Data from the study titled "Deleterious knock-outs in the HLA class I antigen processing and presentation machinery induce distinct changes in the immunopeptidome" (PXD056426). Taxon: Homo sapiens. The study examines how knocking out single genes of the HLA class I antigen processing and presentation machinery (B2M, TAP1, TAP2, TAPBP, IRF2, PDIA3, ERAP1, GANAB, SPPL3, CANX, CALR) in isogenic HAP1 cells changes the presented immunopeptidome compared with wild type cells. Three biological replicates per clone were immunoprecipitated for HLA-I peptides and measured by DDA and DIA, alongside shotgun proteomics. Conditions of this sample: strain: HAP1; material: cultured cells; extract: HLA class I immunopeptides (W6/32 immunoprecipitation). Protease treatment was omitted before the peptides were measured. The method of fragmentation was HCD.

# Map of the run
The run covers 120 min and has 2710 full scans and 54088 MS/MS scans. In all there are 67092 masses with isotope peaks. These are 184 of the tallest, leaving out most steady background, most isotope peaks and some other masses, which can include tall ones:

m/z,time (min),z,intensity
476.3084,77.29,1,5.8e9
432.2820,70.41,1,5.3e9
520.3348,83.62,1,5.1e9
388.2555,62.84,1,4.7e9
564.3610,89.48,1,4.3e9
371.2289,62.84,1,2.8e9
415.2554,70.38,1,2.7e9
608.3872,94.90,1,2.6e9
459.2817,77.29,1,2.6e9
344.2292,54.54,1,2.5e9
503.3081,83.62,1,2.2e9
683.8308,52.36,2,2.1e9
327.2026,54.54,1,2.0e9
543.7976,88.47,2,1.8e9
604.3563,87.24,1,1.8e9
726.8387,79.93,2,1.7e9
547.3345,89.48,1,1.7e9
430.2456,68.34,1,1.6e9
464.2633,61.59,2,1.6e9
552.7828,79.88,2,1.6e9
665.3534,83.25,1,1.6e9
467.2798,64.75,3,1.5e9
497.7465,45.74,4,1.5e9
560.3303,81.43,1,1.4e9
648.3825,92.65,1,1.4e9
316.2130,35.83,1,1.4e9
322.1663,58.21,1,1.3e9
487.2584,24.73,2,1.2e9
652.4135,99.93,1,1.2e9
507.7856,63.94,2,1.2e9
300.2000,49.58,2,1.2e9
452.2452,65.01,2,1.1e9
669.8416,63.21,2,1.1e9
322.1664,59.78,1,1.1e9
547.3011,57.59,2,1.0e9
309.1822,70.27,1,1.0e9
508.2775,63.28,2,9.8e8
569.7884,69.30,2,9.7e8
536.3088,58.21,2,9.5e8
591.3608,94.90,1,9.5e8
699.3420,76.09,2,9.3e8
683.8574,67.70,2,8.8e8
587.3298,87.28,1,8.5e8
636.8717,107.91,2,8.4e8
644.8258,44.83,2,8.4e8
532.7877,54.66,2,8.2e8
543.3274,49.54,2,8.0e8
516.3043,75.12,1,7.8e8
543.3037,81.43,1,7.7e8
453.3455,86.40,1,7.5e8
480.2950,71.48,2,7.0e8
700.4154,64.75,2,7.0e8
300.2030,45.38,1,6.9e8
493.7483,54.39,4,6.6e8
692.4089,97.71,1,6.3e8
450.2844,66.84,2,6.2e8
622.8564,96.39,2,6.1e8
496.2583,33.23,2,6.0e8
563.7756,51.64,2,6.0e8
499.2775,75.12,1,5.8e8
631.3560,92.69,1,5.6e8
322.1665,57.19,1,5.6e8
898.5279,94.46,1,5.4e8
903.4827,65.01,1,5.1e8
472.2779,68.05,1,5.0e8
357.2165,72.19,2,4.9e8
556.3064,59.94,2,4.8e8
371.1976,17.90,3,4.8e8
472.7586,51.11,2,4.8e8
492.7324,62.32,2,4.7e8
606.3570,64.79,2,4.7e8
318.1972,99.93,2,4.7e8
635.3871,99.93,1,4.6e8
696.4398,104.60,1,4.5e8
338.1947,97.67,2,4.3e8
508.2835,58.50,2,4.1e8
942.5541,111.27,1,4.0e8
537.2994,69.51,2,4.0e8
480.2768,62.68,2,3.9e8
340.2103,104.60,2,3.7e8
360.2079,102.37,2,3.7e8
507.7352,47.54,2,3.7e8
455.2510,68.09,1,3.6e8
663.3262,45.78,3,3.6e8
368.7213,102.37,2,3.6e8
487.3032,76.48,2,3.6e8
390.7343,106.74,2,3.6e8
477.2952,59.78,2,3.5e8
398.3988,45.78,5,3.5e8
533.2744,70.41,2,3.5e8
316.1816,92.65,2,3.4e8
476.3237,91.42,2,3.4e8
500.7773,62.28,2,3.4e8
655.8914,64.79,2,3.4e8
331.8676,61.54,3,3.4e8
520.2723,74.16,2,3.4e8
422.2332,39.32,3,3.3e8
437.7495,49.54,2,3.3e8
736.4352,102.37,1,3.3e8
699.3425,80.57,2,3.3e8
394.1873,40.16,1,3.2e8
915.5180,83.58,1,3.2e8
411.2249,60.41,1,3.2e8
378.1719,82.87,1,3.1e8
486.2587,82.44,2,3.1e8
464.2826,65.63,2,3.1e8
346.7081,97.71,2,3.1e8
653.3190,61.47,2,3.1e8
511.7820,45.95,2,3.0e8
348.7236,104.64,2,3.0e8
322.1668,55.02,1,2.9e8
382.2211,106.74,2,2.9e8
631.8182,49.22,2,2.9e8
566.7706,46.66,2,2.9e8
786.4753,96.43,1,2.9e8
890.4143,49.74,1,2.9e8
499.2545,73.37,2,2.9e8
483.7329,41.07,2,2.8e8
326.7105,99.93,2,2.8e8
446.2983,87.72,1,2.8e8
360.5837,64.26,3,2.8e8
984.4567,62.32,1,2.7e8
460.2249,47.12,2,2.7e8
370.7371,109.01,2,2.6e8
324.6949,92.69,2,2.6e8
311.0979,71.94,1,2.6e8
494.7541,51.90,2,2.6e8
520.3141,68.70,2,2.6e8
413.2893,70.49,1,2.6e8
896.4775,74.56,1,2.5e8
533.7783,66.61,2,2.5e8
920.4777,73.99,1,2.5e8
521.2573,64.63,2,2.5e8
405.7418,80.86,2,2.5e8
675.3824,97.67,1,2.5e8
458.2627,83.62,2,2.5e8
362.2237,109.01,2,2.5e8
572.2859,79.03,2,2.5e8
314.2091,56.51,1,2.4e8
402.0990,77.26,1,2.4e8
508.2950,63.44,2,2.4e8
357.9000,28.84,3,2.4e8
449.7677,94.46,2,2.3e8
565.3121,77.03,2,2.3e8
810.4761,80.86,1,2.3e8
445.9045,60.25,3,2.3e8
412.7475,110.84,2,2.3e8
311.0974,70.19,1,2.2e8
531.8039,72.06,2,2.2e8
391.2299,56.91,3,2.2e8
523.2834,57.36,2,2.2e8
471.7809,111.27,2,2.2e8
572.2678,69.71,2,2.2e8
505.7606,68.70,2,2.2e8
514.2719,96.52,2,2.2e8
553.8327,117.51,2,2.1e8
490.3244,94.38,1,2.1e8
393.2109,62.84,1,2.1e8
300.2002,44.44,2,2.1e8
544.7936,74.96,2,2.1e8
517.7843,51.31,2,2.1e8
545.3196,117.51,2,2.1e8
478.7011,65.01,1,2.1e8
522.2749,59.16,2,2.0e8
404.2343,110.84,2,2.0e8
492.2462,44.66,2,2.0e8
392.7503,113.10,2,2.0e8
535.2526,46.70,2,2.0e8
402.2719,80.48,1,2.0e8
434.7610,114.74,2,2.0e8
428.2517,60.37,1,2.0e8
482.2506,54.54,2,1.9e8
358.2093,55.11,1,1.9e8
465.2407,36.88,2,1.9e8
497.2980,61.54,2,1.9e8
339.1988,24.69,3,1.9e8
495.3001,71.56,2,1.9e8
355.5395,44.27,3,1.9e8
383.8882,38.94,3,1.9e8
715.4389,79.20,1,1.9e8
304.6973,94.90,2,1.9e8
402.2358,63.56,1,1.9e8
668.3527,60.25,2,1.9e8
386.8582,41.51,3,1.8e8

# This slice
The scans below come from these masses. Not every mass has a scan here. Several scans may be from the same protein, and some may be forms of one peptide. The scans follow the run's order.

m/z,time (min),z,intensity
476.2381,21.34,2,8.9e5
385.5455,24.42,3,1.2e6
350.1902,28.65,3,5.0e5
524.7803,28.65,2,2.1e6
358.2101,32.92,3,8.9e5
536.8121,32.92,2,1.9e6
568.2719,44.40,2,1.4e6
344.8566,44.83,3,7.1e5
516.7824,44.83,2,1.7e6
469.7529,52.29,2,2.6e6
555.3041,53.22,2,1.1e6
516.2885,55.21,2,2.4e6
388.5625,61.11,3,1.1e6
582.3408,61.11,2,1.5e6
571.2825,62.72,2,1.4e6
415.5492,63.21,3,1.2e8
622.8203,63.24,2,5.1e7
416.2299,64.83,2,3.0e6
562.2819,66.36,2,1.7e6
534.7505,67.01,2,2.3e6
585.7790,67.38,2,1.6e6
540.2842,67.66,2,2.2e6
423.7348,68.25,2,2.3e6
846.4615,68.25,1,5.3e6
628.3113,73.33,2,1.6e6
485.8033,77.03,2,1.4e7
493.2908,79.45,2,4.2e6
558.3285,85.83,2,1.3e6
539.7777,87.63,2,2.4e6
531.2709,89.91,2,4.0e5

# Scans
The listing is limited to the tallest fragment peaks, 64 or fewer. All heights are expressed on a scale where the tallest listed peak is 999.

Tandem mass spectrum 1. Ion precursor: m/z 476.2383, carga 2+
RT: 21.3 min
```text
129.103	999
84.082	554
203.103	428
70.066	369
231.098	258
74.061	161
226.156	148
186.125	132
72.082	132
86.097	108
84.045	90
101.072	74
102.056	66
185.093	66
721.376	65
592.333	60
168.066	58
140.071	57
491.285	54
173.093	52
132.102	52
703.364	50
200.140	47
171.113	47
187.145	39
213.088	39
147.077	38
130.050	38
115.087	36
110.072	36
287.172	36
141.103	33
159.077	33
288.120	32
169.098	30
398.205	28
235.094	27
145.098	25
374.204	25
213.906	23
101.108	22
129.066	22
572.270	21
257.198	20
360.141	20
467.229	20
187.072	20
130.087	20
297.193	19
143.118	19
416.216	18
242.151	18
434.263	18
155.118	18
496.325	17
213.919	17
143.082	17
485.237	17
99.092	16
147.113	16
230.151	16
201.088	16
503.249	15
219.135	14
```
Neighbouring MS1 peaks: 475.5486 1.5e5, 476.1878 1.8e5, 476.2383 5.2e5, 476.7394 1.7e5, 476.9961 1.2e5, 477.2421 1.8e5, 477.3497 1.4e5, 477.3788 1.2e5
Peptide: TEETGKSSL
Certainty: 0.99
Protein: Microtubule-associated protein 1A (MAP1A, P78559)
Annotated peaks:
mz,ion
84.082,K-NH3 immonium
203.103,a2
231.098,b2
74.061,a1
86.097,L/I immonium
84.045,E-H2O immonium
102.056,E immonium
721.376,y7
592.333,y6
491.285,y5
132.102,y1
703.364,y7-H2O
213.088,b2-H2O
287.172,internal TGK
288.120,internal ETG
374.204,internal TGKS
101.108,K immonium
360.141,b3
467.229,p-H2O^2+
416.216,internal ETGK
434.263,y4
219.135,y2

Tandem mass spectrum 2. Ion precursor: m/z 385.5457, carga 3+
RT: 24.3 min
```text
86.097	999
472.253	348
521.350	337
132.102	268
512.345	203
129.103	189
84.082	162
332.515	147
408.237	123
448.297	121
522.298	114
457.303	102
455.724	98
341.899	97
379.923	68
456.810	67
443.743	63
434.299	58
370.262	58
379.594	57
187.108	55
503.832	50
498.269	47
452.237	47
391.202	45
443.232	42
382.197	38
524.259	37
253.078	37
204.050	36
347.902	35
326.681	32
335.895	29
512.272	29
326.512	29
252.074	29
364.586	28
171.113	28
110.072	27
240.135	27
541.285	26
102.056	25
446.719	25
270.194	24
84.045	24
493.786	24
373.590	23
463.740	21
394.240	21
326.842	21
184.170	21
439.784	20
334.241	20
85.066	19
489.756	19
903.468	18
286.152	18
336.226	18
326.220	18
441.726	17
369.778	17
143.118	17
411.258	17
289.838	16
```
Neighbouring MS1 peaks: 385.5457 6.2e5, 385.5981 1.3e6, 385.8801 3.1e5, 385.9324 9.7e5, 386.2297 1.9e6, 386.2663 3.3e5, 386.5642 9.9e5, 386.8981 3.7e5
Peptide: RETHKEEIL
Certainty: 0.99
Protein: Transcription factor IIIA (GTF3A, Q92664)
Annotated peaks:
mz,ion
86.097,L/I immonium
132.102,y1
84.082,K-NH3 immonium
455.724,b7^2+
391.202,b6^2+
382.197,b6-H2O^2+
524.259,b4
326.681,b5^2+
512.272,b8^2+
110.072,H immonium
102.056,E immonium
446.719,b7-H2O^2+
84.045,E-H2O immonium
286.152,b2

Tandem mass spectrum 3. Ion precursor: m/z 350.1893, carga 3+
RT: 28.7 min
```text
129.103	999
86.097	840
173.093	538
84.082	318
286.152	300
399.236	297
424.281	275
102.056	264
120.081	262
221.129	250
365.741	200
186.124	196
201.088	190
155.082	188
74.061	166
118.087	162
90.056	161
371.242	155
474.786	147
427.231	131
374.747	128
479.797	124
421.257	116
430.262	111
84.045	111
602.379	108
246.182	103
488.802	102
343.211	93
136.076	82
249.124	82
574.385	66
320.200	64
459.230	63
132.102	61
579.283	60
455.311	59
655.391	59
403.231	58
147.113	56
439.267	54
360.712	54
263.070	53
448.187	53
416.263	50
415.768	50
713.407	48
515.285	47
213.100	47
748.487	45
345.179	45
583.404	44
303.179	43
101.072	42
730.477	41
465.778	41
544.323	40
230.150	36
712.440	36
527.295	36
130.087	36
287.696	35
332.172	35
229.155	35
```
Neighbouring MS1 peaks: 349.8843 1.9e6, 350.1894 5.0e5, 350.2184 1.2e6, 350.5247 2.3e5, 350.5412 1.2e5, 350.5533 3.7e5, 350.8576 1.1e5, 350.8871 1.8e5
Peptide: REIAGKM(ox)DL
Certainty: 0.99
Protein: Rho guanine nucleotide exchange factor 18 (ARHGEF18, Q6ZSZ5)
Annotated peaks:
mz,ion
86.097,L/I immonium
84.082,K-NH3 immonium
286.152,b2
399.236,b3
102.056,E immonium
371.242,a3
84.045,E-H2O immonium
459.230,b8^2+
132.102,y1
579.283,y5
655.391,b6
448.187,internal GKM(ox)D
515.285,y5-CH4SO
527.295,b5

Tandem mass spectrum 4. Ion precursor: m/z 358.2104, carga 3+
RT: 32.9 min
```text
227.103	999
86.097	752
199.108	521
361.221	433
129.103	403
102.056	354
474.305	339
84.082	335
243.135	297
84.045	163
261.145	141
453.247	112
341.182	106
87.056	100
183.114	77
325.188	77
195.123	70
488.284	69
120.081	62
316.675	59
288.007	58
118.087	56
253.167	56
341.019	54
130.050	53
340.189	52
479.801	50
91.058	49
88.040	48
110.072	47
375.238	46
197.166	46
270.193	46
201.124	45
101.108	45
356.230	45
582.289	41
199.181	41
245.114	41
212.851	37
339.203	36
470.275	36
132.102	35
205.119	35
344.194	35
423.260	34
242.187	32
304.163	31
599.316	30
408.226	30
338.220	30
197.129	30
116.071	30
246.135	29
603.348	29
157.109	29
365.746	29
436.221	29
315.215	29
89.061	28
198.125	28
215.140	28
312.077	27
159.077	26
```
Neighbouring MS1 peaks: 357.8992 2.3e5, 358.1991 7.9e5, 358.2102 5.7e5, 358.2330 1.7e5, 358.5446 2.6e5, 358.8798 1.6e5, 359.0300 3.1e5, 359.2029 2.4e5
Peptide: KINNEIRSV
Certainty: 0.99
Protein: F-box only protein 7 (FBXO7, Q9Y3I1)
Annotated peaks:
mz,ion
86.097,L/I immonium
361.221,y3
102.056,E immonium
474.305,y4
84.082,K-NH3 immonium
84.045,E-H2O immonium
453.247,b4-NH3
87.056,N immonium
118.087,y1
101.108,a1
356.230,b3
582.289,b5-NH3
339.203,b3-NH3
470.275,b4
205.119,y2
344.194,y3-NH3
242.187,b2
599.316,b5
338.220,b3-H2O
603.348,y5

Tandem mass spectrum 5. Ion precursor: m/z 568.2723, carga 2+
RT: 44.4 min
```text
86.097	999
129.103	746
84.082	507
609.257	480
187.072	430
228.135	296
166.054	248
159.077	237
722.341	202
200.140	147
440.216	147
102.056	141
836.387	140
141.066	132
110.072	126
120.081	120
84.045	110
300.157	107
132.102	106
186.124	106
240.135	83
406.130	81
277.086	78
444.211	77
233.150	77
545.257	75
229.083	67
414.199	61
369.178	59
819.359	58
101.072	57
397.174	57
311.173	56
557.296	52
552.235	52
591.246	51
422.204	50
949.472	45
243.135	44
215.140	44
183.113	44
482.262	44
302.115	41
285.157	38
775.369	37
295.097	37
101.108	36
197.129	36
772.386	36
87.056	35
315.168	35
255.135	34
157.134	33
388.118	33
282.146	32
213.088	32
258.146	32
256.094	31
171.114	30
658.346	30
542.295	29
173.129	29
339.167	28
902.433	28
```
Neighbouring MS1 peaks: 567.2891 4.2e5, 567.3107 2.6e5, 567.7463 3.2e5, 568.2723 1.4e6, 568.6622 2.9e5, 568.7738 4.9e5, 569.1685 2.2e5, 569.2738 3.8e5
Peptide: GELNLGKEEM(ox)
Certainty: 0.99
Protein: Microtubule-associated protein 1A (MAP1A, P78559)
Annotated peaks:
mz,ion
86.097,L/I immonium
84.082,K-NH3 immonium
609.257,y5
187.072,b2
228.135,internal LN
166.054,y1
159.077,a2
722.341,y6
200.140,internal LN-CO
102.056,E immonium
836.387,y7
84.045,E-H2O immonium
300.157,b3
186.124,internal GK
240.135,internal KE-H2O
406.130,y3-H2O
277.086,y2-H2O
444.211,internal GKEE
545.257,y5-CH4SO
414.199,b4
819.359,y7-NH3
397.174,b4-NH3
552.235,y4
591.246,y5-H2O
949.472,y8
243.135,internal EL
215.140,internal EL-CO
285.157,internal NLG
295.097,y2
101.108,K immonium
772.386,y7-CH4SO
87.056,N immonium
315.168,internal GKE
282.146,b3-H2O
258.146,internal KE
171.114,internal LG
658.346,y6-CH4SO

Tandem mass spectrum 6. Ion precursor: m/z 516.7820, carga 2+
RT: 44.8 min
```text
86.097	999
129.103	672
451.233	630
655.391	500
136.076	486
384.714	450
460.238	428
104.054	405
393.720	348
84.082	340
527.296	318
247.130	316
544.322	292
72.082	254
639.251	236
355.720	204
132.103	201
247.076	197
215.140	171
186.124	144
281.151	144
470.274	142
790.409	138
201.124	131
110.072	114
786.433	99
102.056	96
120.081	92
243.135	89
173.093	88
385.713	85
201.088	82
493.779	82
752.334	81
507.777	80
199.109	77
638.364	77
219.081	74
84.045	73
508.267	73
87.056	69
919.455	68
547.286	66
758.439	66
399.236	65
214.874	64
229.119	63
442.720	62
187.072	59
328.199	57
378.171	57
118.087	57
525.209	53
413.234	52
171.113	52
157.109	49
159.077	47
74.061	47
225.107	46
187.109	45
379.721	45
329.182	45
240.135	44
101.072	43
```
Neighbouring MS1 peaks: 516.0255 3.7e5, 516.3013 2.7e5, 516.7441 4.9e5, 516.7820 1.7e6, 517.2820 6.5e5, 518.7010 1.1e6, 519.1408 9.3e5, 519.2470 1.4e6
Relative to scan 3, the neutral mass is about 16.00 Da lighter. Shared peaks include that scan's b3, b5, b6 and y1. Moved by the same mass, divided by the ion's charge: that scan's b8^2+ to 451.233.
Peptide: REIAGKMDL
Certainty: 0.99
Protein: Rho guanine nucleotide exchange factor 18 (ARHGEF18, Q6ZSZ5)
Annotated peaks:
mz,ion
86.097,L/I immonium
451.233,b8^2+
655.391,b6
384.714,b7-H2O^2+
104.054,M immonium
393.720,b7^2+
84.082,K-NH3 immonium
527.296,b5
247.130,y2
132.103,y1
247.076,internal MD
215.140,internal EI-CO
186.124,internal GK
470.274,b4
786.433,b7
102.056,E immonium
243.135,internal EI
507.777,p-H2O^2+
638.364,b6-NH3
219.081,internal MD-CO
84.045,E-H2O immonium
508.267,p-NH3^2+
758.439,a7
399.236,b3
229.119,y2-H2O
442.720,b8-NH3^2+
328.199,b6^2+
378.171,y3

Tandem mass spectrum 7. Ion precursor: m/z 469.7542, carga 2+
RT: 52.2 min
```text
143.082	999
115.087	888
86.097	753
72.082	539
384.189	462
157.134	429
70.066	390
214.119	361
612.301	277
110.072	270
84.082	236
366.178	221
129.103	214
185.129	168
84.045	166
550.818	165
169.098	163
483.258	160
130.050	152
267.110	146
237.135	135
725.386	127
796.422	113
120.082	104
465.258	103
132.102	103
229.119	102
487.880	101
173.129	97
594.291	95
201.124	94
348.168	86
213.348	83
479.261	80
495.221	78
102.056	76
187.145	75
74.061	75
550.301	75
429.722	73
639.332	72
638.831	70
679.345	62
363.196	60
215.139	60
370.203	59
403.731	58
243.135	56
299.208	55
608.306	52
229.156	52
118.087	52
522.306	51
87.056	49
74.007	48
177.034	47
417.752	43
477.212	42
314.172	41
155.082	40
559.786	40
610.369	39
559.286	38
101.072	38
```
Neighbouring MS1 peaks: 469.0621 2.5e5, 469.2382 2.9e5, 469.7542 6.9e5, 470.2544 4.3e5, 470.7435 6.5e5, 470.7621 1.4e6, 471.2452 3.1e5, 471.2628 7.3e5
Peptide: AAAIEVHEV
Certainty: 0.99
Protein: Fumarate hydratase, mitochondrial (FH, P07954)
Annotated peaks:
mz,ion
143.082,b2
115.087,a2
86.097,L/I immonium
72.082,V immonium
384.189,y3
157.134,internal AI-CO
214.119,b3
612.301,y5
110.072,H immonium
366.178,y3-H2O
185.129,internal AI
84.045,E-H2O immonium
483.258,y4
267.110,internal HE
237.135,internal VH
725.386,y6
796.422,y7
229.119,y2-H2O
594.291,y5-H2O
479.261,internal IEVH
495.221,internal EVHE
102.056,E immonium
363.196,y6^2+
215.139,internal IE-CO
243.135,internal IE
118.087,y1
314.172,internal AIE

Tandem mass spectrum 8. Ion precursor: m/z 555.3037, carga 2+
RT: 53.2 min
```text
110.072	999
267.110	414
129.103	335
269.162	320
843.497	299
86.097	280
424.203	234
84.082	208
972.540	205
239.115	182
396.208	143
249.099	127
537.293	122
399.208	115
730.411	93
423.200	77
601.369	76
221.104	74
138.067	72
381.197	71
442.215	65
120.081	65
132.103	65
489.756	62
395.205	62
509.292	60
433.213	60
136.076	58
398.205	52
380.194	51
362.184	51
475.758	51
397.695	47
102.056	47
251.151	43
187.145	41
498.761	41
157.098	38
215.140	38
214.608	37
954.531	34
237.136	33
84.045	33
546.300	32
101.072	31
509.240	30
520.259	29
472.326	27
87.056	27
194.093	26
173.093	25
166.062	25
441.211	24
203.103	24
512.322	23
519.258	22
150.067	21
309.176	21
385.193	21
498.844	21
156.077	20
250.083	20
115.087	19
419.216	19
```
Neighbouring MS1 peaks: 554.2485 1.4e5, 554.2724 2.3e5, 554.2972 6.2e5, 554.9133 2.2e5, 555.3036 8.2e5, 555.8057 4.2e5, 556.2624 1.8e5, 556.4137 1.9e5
Peptide: HELEERAIL
Certainty: 0.99
Protein: Zinc finger protein 536 (ZNF536, O15090)
Annotated peaks:
mz,ion
110.072,H immonium
267.110,b2
843.497,y7
86.097,L/I immonium
424.203,b7-H2O^2+
972.540,y8
239.115,a2
249.099,b2-H2O
730.411,y6
601.369,y5
132.103,y1
489.756,b8^2+
433.213,b7^2+
380.194,b3
362.184,b3-H2O
397.695,b6^2+
102.056,E immonium
954.531,y8-H2O
84.045,E-H2O immonium
546.300,p-H2O^2+
509.240,b4
472.326,y4

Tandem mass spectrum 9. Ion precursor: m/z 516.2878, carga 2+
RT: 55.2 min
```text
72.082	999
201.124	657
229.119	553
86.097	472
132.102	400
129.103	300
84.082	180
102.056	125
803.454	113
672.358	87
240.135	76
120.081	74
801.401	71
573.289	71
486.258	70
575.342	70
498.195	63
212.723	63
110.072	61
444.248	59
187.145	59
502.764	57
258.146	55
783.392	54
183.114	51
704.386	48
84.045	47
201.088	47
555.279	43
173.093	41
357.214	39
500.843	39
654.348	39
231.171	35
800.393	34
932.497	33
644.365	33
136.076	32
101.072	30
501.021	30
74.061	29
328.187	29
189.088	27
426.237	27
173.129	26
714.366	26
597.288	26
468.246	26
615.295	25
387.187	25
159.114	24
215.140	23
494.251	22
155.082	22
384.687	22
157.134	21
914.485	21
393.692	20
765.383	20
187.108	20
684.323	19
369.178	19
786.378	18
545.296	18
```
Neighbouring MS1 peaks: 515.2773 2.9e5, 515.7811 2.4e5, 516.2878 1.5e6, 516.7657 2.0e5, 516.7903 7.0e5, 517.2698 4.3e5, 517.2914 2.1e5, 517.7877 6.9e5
Peptide: VEVEKESVL
Certainty: 0.99
Protein: Carnosine N-methyltransferase (CARNMT1, Q8N4J0)
Annotated peaks:
mz,ion
72.082,V immonium
201.124,a2
229.119,b2
86.097,L/I immonium
132.102,y1
84.082,K-NH3 immonium
102.056,E immonium
803.454,y7
240.135,internal EK-H2O
801.401,b7
486.258,internal EVEK
575.342,y5
444.248,internal KESV
258.146,internal EK
783.392,b7-H2O
704.386,y6
84.045,E-H2O immonium
357.214,internal VEK
231.171,y2
932.497,y8
328.187,b3
714.366,b6
387.187,internal EKE
159.114,internal SV-CO
914.485,y8-H2O
187.108,internal SV
369.178,internal EKE-H2O

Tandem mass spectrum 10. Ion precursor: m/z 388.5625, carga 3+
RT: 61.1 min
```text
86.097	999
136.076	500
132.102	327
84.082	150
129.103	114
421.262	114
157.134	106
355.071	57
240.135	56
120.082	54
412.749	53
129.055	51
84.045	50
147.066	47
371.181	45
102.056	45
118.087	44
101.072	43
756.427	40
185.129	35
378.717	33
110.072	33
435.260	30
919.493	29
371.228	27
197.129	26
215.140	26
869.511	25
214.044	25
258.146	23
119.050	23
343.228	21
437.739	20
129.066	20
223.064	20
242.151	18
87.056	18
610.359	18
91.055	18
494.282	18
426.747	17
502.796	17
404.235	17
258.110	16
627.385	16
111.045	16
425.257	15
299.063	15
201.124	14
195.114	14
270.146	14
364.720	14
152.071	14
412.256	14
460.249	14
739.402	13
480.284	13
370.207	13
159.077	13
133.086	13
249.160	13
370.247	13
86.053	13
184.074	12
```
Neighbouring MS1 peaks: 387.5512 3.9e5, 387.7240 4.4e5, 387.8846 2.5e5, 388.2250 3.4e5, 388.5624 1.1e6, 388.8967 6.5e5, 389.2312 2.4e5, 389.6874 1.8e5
Peptide: KEKLQEIYL
Certainty: 0.98
Protein: Uncharacterized protein CXorf38 (CXorf38, Q8TB03)
Annotated peaks:
mz,ion
86.097,L/I immonium
136.076,Y immonium
132.102,y1
84.082,K-NH3 immonium
240.135,b2-H2O
84.045,E-H2O immonium
102.056,E immonium
101.072,Q immonium
756.427,b6
378.717,b6^2+
435.260,b7^2+
371.228,internal EKL
869.511,b7
258.146,b2
242.151,internal LQ
610.359,b5-NH3
426.747,b7-NH3^2+
258.110,internal QE
627.385,b5
739.402,b6-NH3
370.207,b6-NH3^2+
370.247,internal KLQ

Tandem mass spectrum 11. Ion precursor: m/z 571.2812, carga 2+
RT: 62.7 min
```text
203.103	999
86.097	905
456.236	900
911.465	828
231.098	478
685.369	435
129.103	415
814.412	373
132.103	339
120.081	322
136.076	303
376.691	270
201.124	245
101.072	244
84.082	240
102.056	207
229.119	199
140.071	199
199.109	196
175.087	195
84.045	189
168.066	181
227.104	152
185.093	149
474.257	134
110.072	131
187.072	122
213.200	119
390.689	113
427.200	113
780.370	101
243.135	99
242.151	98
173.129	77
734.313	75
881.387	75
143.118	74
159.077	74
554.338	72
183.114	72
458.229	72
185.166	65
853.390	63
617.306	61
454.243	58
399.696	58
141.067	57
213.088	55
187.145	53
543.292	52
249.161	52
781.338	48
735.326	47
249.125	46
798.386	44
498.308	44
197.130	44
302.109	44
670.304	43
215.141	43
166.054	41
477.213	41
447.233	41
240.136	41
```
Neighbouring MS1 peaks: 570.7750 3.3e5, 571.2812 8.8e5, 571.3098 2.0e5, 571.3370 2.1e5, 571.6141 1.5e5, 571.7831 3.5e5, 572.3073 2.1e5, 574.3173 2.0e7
Peptide: TEPEARYYL
Certainty: 0.99
Protein: Serine/threonine-protein kinase PLK1 (PLK1, P53350)
Annotated peaks:
mz,ion
203.103,a2
86.097,L/I immonium
456.236,y7^2+
911.465,y7
231.098,b2
685.369,y5
814.412,y6
132.103,y1
136.076,Y immonium
102.056,E immonium
199.109,internal EP-CO
84.045,E-H2O immonium
227.104,internal EP
780.370,internal PEARYY
458.229,y3
617.306,internal PEARY
454.243,internal PEAR
213.088,b2-H2O
447.233,y7-H2O^2+

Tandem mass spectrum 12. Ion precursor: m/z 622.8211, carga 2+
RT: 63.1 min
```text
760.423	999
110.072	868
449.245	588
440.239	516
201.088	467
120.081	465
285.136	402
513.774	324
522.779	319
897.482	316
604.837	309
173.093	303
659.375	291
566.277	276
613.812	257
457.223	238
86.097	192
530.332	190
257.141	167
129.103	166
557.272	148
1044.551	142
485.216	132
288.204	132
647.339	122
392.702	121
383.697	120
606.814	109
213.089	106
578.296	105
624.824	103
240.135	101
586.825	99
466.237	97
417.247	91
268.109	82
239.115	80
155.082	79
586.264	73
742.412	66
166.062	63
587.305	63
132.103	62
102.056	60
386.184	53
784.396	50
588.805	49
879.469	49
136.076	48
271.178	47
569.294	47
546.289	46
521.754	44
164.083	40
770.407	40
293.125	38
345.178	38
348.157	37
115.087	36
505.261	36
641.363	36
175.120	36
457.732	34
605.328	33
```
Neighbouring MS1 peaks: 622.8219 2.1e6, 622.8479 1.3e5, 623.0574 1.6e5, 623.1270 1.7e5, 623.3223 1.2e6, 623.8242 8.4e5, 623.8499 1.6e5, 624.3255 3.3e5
Peptide: AEFHTELERL
Certainty: 0.99
Protein: 26S proteasome non-ATPase regulatory subunit 8 (PSMD8, P48556)
Annotated peaks:
mz,ion
760.423,y6
110.072,H immonium
449.245,y7^2+
440.239,y7-H2O^2+
201.088,b2
120.081,F immonium
285.136,internal FH
513.774,y8-H2O^2+
522.779,y8^2+
897.482,y7
173.093,a2
659.375,y5
613.812,p-H2O^2+
457.223,a4
86.097,L/I immonium
530.332,y4
257.141,internal FH-CO
557.272,b9^2+
1044.551,y8
485.216,b4
288.204,y2
578.296,y9-H2O^2+
417.247,y3
239.115,internal HT
586.264,b5
742.412,y6-H2O
587.305,y9^2+
132.103,y1
102.056,E immonium
386.184,internal FHT
879.469,y7-H2O
271.178,y2-NH3
348.157,b3
641.363,y5-H2O

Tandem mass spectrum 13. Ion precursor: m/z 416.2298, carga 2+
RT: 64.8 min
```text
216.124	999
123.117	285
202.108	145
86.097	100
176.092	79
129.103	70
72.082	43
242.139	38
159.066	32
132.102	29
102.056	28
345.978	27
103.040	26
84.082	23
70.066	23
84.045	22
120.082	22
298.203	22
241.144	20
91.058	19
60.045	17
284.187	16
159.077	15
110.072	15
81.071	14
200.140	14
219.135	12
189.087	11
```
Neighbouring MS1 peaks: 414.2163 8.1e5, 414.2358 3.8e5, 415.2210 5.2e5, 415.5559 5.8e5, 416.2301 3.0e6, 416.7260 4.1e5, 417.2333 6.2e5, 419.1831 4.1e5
Peptide: none found

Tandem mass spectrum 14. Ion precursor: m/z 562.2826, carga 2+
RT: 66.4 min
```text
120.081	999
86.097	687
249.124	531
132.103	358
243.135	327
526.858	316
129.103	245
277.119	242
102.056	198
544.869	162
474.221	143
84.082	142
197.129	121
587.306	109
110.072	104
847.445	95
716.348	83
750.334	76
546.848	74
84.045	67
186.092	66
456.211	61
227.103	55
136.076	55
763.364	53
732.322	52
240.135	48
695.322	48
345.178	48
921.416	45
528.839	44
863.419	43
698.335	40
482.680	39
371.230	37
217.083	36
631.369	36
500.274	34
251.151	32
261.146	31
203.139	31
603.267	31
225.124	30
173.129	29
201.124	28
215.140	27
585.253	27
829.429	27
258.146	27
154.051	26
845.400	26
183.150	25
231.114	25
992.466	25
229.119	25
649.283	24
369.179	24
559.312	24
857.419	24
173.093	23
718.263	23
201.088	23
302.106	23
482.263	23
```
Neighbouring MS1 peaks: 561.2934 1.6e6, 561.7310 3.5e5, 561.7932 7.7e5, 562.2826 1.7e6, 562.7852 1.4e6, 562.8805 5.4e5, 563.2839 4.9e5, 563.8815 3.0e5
Peptide: FESEKEIEL
Certainty: 0.50
Other contenders: TFDEKELEL [0.35]
More than one sequence is compatible with the scan.
Protein: G-rich sequence factor 1 (GRSF1, Q12849), if the peptide is right
Annotated peaks (best match):
mz,ion
120.081,F immonium
86.097,L/I immonium
249.124,a2
132.103,y1
243.135,y2-H2O
277.119,b2
102.056,E immonium
474.221,internal ESEK
84.082,K-NH3 immonium
847.445,y7
750.334,b6
84.045,E-H2O immonium
732.322,b6-H2O
240.135,internal EK-H2O
345.178,internal SEK
863.419,b7
371.230,internal KEI
217.083,internal ES
631.369,y5
500.274,internal EKEI
261.146,y2
829.429,y7-H2O
258.146,internal EK
845.400,b7-H2O
992.466,b8

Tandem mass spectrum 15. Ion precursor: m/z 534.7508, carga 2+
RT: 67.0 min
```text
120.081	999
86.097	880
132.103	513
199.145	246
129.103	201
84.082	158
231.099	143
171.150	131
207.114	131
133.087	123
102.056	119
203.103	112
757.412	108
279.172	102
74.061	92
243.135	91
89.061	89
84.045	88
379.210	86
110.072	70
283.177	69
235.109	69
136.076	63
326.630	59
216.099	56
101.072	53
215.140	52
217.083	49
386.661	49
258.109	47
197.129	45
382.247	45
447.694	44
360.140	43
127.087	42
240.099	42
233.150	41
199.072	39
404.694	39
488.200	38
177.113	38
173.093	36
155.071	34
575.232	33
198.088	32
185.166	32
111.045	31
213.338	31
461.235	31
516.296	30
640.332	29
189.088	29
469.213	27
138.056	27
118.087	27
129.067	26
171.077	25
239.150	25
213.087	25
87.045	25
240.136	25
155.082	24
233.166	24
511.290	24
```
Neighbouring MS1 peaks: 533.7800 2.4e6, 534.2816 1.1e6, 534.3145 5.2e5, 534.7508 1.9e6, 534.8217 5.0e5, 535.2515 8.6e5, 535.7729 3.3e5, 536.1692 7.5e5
Peptide: TEEQSQSFL
Certainty: 0.99
Protein: DDRGK domain-containing protein 1 (DDRGK1, Q96HY6)
Annotated peaks:
mz,ion
120.081,F immonium
86.097,L/I immonium
132.103,y1
231.099,b2
207.114,internal SF-CO
102.056,E immonium
203.103,a2
279.172,y2
74.061,a1
84.045,E-H2O immonium
235.109,internal SF
216.099,internal QS
101.072,Q immonium
258.109,internal EQ
360.140,b3
240.099,internal EQ-H2O
488.200,b4
575.232,b5
198.088,internal QS-H2O
213.087,b2-H2O

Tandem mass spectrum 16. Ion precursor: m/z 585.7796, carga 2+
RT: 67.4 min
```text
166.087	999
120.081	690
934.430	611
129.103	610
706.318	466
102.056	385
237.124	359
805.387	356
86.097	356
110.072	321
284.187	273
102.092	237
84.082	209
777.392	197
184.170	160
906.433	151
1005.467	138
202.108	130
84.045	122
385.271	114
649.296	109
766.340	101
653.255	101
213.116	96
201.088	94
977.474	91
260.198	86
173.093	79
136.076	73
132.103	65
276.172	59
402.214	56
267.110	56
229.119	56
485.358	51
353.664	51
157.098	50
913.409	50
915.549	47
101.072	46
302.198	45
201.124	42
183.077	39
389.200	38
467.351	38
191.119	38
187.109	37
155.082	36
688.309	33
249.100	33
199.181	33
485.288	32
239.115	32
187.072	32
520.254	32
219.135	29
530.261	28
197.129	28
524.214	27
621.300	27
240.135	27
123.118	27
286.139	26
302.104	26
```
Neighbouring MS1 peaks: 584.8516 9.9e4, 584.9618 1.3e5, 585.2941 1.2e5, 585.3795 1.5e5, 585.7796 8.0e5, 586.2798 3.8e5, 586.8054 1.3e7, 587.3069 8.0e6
Peptide: REFSEGVEAF
Certainty: 0.99
Protein: Intermembrane lipid transfer protein VPS13A (VPS13A, Q96RL7)
Annotated peaks:
mz,ion
166.087,y1
120.081,F immonium
934.430,b8
129.103,internal GV-CO
706.318,b6
102.056,E immonium
237.124,y2
805.387,b7
777.392,a7
906.433,a8
1005.467,b9
84.045,E-H2O immonium
649.296,b5
201.088,internal EA
977.474,a9
173.093,internal EA-CO
229.119,internal VE
353.664,b6^2+
157.098,internal GV
201.124,internal VE-CO
183.077,internal EA-H2O
688.309,b6-H2O
187.072,internal EG
520.254,b4
621.300,a5
286.139,internal EGV

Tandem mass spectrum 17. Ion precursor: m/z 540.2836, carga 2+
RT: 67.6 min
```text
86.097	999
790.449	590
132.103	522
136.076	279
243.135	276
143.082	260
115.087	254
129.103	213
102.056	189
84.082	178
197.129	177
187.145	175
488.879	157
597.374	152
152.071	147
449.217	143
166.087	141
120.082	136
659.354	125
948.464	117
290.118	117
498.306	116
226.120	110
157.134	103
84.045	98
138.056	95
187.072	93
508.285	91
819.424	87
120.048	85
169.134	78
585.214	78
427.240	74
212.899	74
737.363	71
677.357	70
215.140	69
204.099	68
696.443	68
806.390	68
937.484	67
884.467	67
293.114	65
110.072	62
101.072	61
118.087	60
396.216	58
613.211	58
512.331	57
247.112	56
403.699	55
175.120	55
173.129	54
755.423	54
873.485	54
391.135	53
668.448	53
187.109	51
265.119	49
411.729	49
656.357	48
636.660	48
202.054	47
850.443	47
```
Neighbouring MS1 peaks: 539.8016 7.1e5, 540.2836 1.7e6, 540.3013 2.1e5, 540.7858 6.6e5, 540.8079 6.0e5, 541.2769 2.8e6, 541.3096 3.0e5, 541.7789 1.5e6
Peptide: AAM(ox)PRIYEL
Certainty: 0.99
Protein: Fumarate hydratase, mitochondrial (FH, P07954)
Annotated peaks:
mz,ion
86.097,L/I immonium
790.449,y6
132.103,y1
136.076,Y immonium
243.135,y2-H2O
143.082,b2
115.087,a2
102.056,E immonium
659.354,internal PRIYE
948.464,b8
290.118,b3
226.120,b3-CH4SO
84.045,E-H2O immonium
508.285,p-CH4SO^2+
819.424,b7
937.484,y7
884.467,b8-CH4SO
293.114,internal YE
755.423,b7-CH4SO
873.485,y7-CH4SO
265.119,internal YE-CO
656.357,b6

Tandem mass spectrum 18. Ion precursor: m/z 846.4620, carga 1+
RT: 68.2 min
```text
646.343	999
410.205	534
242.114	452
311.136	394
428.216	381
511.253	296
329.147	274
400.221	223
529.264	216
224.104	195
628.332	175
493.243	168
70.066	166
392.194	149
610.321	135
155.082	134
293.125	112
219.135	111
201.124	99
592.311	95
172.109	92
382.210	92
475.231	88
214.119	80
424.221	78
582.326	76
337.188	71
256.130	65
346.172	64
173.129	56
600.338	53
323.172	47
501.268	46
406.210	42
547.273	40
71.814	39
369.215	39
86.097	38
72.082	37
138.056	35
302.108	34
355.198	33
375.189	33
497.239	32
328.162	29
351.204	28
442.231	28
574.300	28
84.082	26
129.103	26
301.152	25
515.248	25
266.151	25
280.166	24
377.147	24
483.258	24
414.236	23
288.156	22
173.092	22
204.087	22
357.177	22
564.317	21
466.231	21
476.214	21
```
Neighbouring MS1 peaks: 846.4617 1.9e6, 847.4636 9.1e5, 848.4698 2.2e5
Peptide: SLPGSSVTV
Certainty: 0.99
Protein: Zinc finger protein 536 (ZNF536, O15090)
Annotated peaks:
mz,ion
646.343,y7
242.114,internal PGS
428.216,internal PGSSV
511.253,b6-H2O
329.147,internal PGSS
529.264,b6
224.104,internal PGS-H2O
628.332,b7
70.066,P immonium
610.321,b7-H2O
219.135,y2
201.124,b2
424.221,b5-H2O
337.188,b4-H2O
173.129,a2
600.338,a7
501.268,a6
86.097,L/I immonium
72.082,V immonium
355.198,b4
375.189,internal SSVT
442.231,b5
414.236,a5
288.156,internal SVT

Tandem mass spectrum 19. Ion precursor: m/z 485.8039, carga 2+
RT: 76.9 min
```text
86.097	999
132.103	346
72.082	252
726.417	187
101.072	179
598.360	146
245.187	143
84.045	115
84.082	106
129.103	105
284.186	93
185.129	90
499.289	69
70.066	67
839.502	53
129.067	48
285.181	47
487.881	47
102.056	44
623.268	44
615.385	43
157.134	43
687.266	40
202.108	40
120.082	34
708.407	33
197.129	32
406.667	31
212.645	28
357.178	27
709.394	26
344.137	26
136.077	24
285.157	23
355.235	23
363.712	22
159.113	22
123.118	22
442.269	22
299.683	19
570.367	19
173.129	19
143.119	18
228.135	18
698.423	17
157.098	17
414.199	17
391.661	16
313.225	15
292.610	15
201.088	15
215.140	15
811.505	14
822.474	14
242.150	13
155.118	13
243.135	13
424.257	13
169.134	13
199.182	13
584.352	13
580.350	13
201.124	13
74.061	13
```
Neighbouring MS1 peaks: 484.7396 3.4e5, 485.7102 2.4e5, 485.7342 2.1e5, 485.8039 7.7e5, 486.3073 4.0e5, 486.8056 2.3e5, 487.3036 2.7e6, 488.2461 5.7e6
Peptide: KLAEGVQLL
Certainty: 0.99
Protein: WD repeat-containing protein 11 (WDR11, Q9BZH6)
Annotated peaks:
mz,ion
86.097,L/I immonium
132.103,y1
72.082,V immonium
726.417,b7
101.072,Q immonium
598.360,b6
245.187,y2
84.045,E-H2O immonium
84.082,K-NH3 immonium
129.103,internal GV-CO
185.129,internal LA
499.289,b5
839.502,b8
102.056,E immonium
157.134,internal LA-CO
708.407,b7-H2O
357.178,internal AEGV
709.394,b7-NH3
285.157,internal GVQ
355.235,y3-H2O
363.712,b7^2+
442.269,b4
299.683,b6^2+
570.367,a6
228.135,internal VQ
698.423,a7
157.098,internal GV
414.199,internal EGVQ
313.225,b3
201.088,internal AE
811.505,a8
822.474,b8-NH3
242.150,internal QL
424.257,b4-H2O
580.350,b6-H2O

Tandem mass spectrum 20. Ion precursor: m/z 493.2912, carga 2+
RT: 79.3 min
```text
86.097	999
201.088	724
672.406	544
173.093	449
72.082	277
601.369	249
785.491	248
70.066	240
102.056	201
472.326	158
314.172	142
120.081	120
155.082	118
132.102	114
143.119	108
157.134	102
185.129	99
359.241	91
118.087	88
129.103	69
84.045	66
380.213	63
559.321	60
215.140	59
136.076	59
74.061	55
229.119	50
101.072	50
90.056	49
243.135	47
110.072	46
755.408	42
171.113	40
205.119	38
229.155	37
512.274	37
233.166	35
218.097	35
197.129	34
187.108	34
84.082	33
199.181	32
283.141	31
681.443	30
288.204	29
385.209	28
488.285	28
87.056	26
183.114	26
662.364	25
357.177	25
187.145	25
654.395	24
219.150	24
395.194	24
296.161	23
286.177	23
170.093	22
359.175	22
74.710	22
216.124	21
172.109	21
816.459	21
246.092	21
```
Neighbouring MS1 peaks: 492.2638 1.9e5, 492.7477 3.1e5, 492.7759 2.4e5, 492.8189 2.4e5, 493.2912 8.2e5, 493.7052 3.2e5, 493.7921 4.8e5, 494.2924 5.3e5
Peptide: AEIAEIARL
Certainty: 0.99
Protein: Centrosomal protein of 170 kDa protein B (CEP170B, Q9Y4F5)
Annotated peaks:
mz,ion
86.097,L/I immonium
201.088,b2
672.406,y6
173.093,a2
601.369,y5
785.491,y7
102.056,E immonium
472.326,y4
314.172,b3
132.102,y1
157.134,internal IA-CO
185.129,internal IA
359.241,y3
84.045,E-H2O immonium
215.140,internal EI-CO
243.135,internal EI
288.204,y2
385.209,b4
654.395,y6-H2O
296.161,b3-H2O
286.177,a3

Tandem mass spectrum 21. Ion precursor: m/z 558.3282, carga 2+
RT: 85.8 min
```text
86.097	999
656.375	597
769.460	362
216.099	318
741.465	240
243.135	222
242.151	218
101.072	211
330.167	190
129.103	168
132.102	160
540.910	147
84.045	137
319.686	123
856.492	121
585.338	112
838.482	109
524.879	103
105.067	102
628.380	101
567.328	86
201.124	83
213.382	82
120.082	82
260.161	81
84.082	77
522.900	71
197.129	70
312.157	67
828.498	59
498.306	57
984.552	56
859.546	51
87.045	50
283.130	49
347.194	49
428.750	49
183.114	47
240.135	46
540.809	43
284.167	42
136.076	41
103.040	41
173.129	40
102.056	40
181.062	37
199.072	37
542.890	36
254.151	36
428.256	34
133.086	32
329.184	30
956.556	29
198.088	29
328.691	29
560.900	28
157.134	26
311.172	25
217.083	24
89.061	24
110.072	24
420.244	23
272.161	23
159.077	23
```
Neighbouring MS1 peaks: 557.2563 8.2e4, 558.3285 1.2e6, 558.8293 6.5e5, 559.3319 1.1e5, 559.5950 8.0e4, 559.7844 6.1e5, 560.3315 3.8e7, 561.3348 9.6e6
Peptide: REVLSALSQL
Certainty: 0.99
Protein: Gametogenetin-binding protein 2 (GGNBP2, Q9H3C7)
Annotated peaks:
mz,ion
86.097,L/I immonium
656.375,b6
769.460,b7
216.099,internal SQ
741.465,a7
243.135,y2-NH3
242.151,y2-H2O
101.072,Q immonium
330.167,y3-NH3
132.102,y1
84.045,E-H2O immonium
319.686,b6-H2O^2+
856.492,b8
585.338,b5
838.482,b8-H2O
628.380,a6
567.328,b5-H2O
201.124,internal LS
260.161,y2
828.498,a8
498.306,b4
984.552,b9
347.194,y3
428.750,b8^2+
183.114,internal LS-H2O
284.167,b5-H2O^2+
173.129,internal LS-CO
102.056,E immonium
254.151,internal LSA-H2O
329.184,y3-H2O
956.556,a9
198.088,internal SQ-H2O
328.691,b6^2+
272.161,internal LSA
159.077,internal SA

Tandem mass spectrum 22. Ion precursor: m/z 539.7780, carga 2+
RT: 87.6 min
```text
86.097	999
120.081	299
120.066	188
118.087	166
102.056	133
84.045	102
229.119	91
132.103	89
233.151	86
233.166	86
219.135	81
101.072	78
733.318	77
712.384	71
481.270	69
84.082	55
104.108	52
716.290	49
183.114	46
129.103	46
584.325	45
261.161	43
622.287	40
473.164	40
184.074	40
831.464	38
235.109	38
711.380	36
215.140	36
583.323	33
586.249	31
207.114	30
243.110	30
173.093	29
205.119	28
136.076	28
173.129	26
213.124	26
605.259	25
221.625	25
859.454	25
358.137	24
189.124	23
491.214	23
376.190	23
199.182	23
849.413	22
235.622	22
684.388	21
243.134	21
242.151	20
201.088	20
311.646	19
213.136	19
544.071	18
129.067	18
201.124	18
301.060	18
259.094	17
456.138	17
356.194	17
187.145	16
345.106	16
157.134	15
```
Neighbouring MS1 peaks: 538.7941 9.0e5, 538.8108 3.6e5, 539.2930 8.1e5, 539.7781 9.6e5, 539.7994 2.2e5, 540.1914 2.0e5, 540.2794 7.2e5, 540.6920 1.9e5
Peptide: FLDDNQIIT
Certainty: 0.99
Protein: Guanine nucleotide-binding protein G(I)/G(S)/G(T) subunit beta-2 (GNB2, P62879)
Annotated peaks:
mz,ion
86.097,L/I immonium
120.081,F immonium
120.066,y1
102.056,y1-H2O
84.045,Q-NH3 immonium
229.119,internal LD
233.151,y2
233.166,a2
101.072,Q immonium
733.318,b6
716.290,b6-NH3
261.161,b2
473.164,internal DDNQ
215.140,y2-H2O
243.110,internal NQ
605.259,b5
358.137,internal DNQ
491.214,b4
376.190,b3
242.151,internal QI
201.124,internal LD-CO
356.194,internal NQI
345.106,internal DDN

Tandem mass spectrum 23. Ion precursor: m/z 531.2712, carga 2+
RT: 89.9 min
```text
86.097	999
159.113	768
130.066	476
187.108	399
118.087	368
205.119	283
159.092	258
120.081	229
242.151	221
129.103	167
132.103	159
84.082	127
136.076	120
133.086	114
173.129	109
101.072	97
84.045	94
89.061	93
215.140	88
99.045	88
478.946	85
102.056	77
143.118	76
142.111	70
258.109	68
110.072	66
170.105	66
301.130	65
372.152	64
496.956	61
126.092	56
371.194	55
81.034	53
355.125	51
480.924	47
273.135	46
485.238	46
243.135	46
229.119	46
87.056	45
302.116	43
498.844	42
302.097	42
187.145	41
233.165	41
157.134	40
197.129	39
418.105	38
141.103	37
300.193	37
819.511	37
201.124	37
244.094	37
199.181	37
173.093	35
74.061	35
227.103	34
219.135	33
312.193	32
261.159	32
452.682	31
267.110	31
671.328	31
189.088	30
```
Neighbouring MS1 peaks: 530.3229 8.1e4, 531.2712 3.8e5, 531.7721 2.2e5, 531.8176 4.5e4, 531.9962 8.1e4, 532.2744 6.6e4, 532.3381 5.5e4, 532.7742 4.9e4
Peptide: SVLQENWSV
Certainty: 0.95
Protein: Uncharacterized protein C5orf34 (C5orf34, Q96MH7)
Annotated peaks:
mz,ion
86.097,L/I immonium
159.113,a2
187.108,b2
118.087,y1
205.119,y2
159.092,W immonium
242.151,internal LQ
101.072,Q immonium
84.045,E-H2O immonium
102.056,E immonium
258.109,internal QE
301.130,internal NW
372.152,internal QEN
371.194,internal LQE
273.135,internal NW-CO
485.238,internal LQEN
87.056,N immonium
300.193,b3
244.094,internal EN

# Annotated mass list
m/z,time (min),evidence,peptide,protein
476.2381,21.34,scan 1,TEETGKSSL,MAP1A
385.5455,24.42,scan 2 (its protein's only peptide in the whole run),RETHKEEIL,GTF3A (rests on one peptide)
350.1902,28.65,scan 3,REIAGKM(ox)DL,ARHGEF18
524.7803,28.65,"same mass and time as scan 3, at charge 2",REIAGKM(ox)DL,ARHGEF18
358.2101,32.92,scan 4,KINNEIRSV,FBXO7
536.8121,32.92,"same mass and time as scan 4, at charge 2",KINNEIRSV,FBXO7
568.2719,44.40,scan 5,GELNLGKEEM(ox),MAP1A
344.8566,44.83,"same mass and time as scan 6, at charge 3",REIAGKMDL,ARHGEF18
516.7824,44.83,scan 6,REIAGKMDL,ARHGEF18
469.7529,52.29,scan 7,AAAIEVHEV,FH
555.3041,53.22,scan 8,HELEERAIL,ZNF536
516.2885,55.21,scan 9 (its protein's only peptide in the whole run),VEVEKESVL,CARNMT1 (rests on one peptide)
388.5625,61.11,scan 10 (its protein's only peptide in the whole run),KEKLQEIYL,CXorf38 (rests on one peptide)
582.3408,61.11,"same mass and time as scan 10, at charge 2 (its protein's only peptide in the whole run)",KEKLQEIYL,CXorf38 (rests on one peptide)
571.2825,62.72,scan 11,TEPEARYYL,PLK1
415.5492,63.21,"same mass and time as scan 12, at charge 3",AEFHTELERL,PSMD8
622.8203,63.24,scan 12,AEFHTELERL,PSMD8
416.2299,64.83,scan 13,unassigned,-
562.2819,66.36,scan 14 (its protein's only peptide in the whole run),FESEKEIEL (uncertain),"GRSF1, if the peptide is right (rests on one peptide)"
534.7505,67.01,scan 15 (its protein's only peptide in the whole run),TEEQSQSFL,DDRGK1 (rests on one peptide)
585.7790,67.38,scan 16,REFSEGVEAF,VPS13A
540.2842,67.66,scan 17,AAM(ox)PRIYEL,FH
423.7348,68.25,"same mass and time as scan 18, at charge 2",SLPGSSVTV,ZNF536
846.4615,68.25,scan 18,SLPGSSVTV,ZNF536
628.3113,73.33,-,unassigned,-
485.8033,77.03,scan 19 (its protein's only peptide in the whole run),KLAEGVQLL,WDR11 (rests on one peptide)
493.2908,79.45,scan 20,AEIAEIARL,CEP170B
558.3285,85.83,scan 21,REVLSALSQL,GGNBP2
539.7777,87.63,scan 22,FLDDNQIIT,GNB2
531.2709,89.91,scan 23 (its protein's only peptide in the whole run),SVLQENWSV,C5orf34 (rests on one peptide)

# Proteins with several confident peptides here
- Scans 1 and 5: 2 peptides of Microtubule-associated protein 1A (MAP1A, P78559). These scans cover residues 859-867 and 1228-1237 of its 2803 residues.
- Scans 7 and 17: 2 peptides of Fumarate hydratase, mitochondrial (FH, P07954). These scans cover residues 198-206 and 264-272 of its 510 residues.
- Scans 8 and 18: 2 peptides of Zinc finger protein 536 (ZNF536, O15090). These scans cover residues 200-208 and 986-994 of its 1300 residues.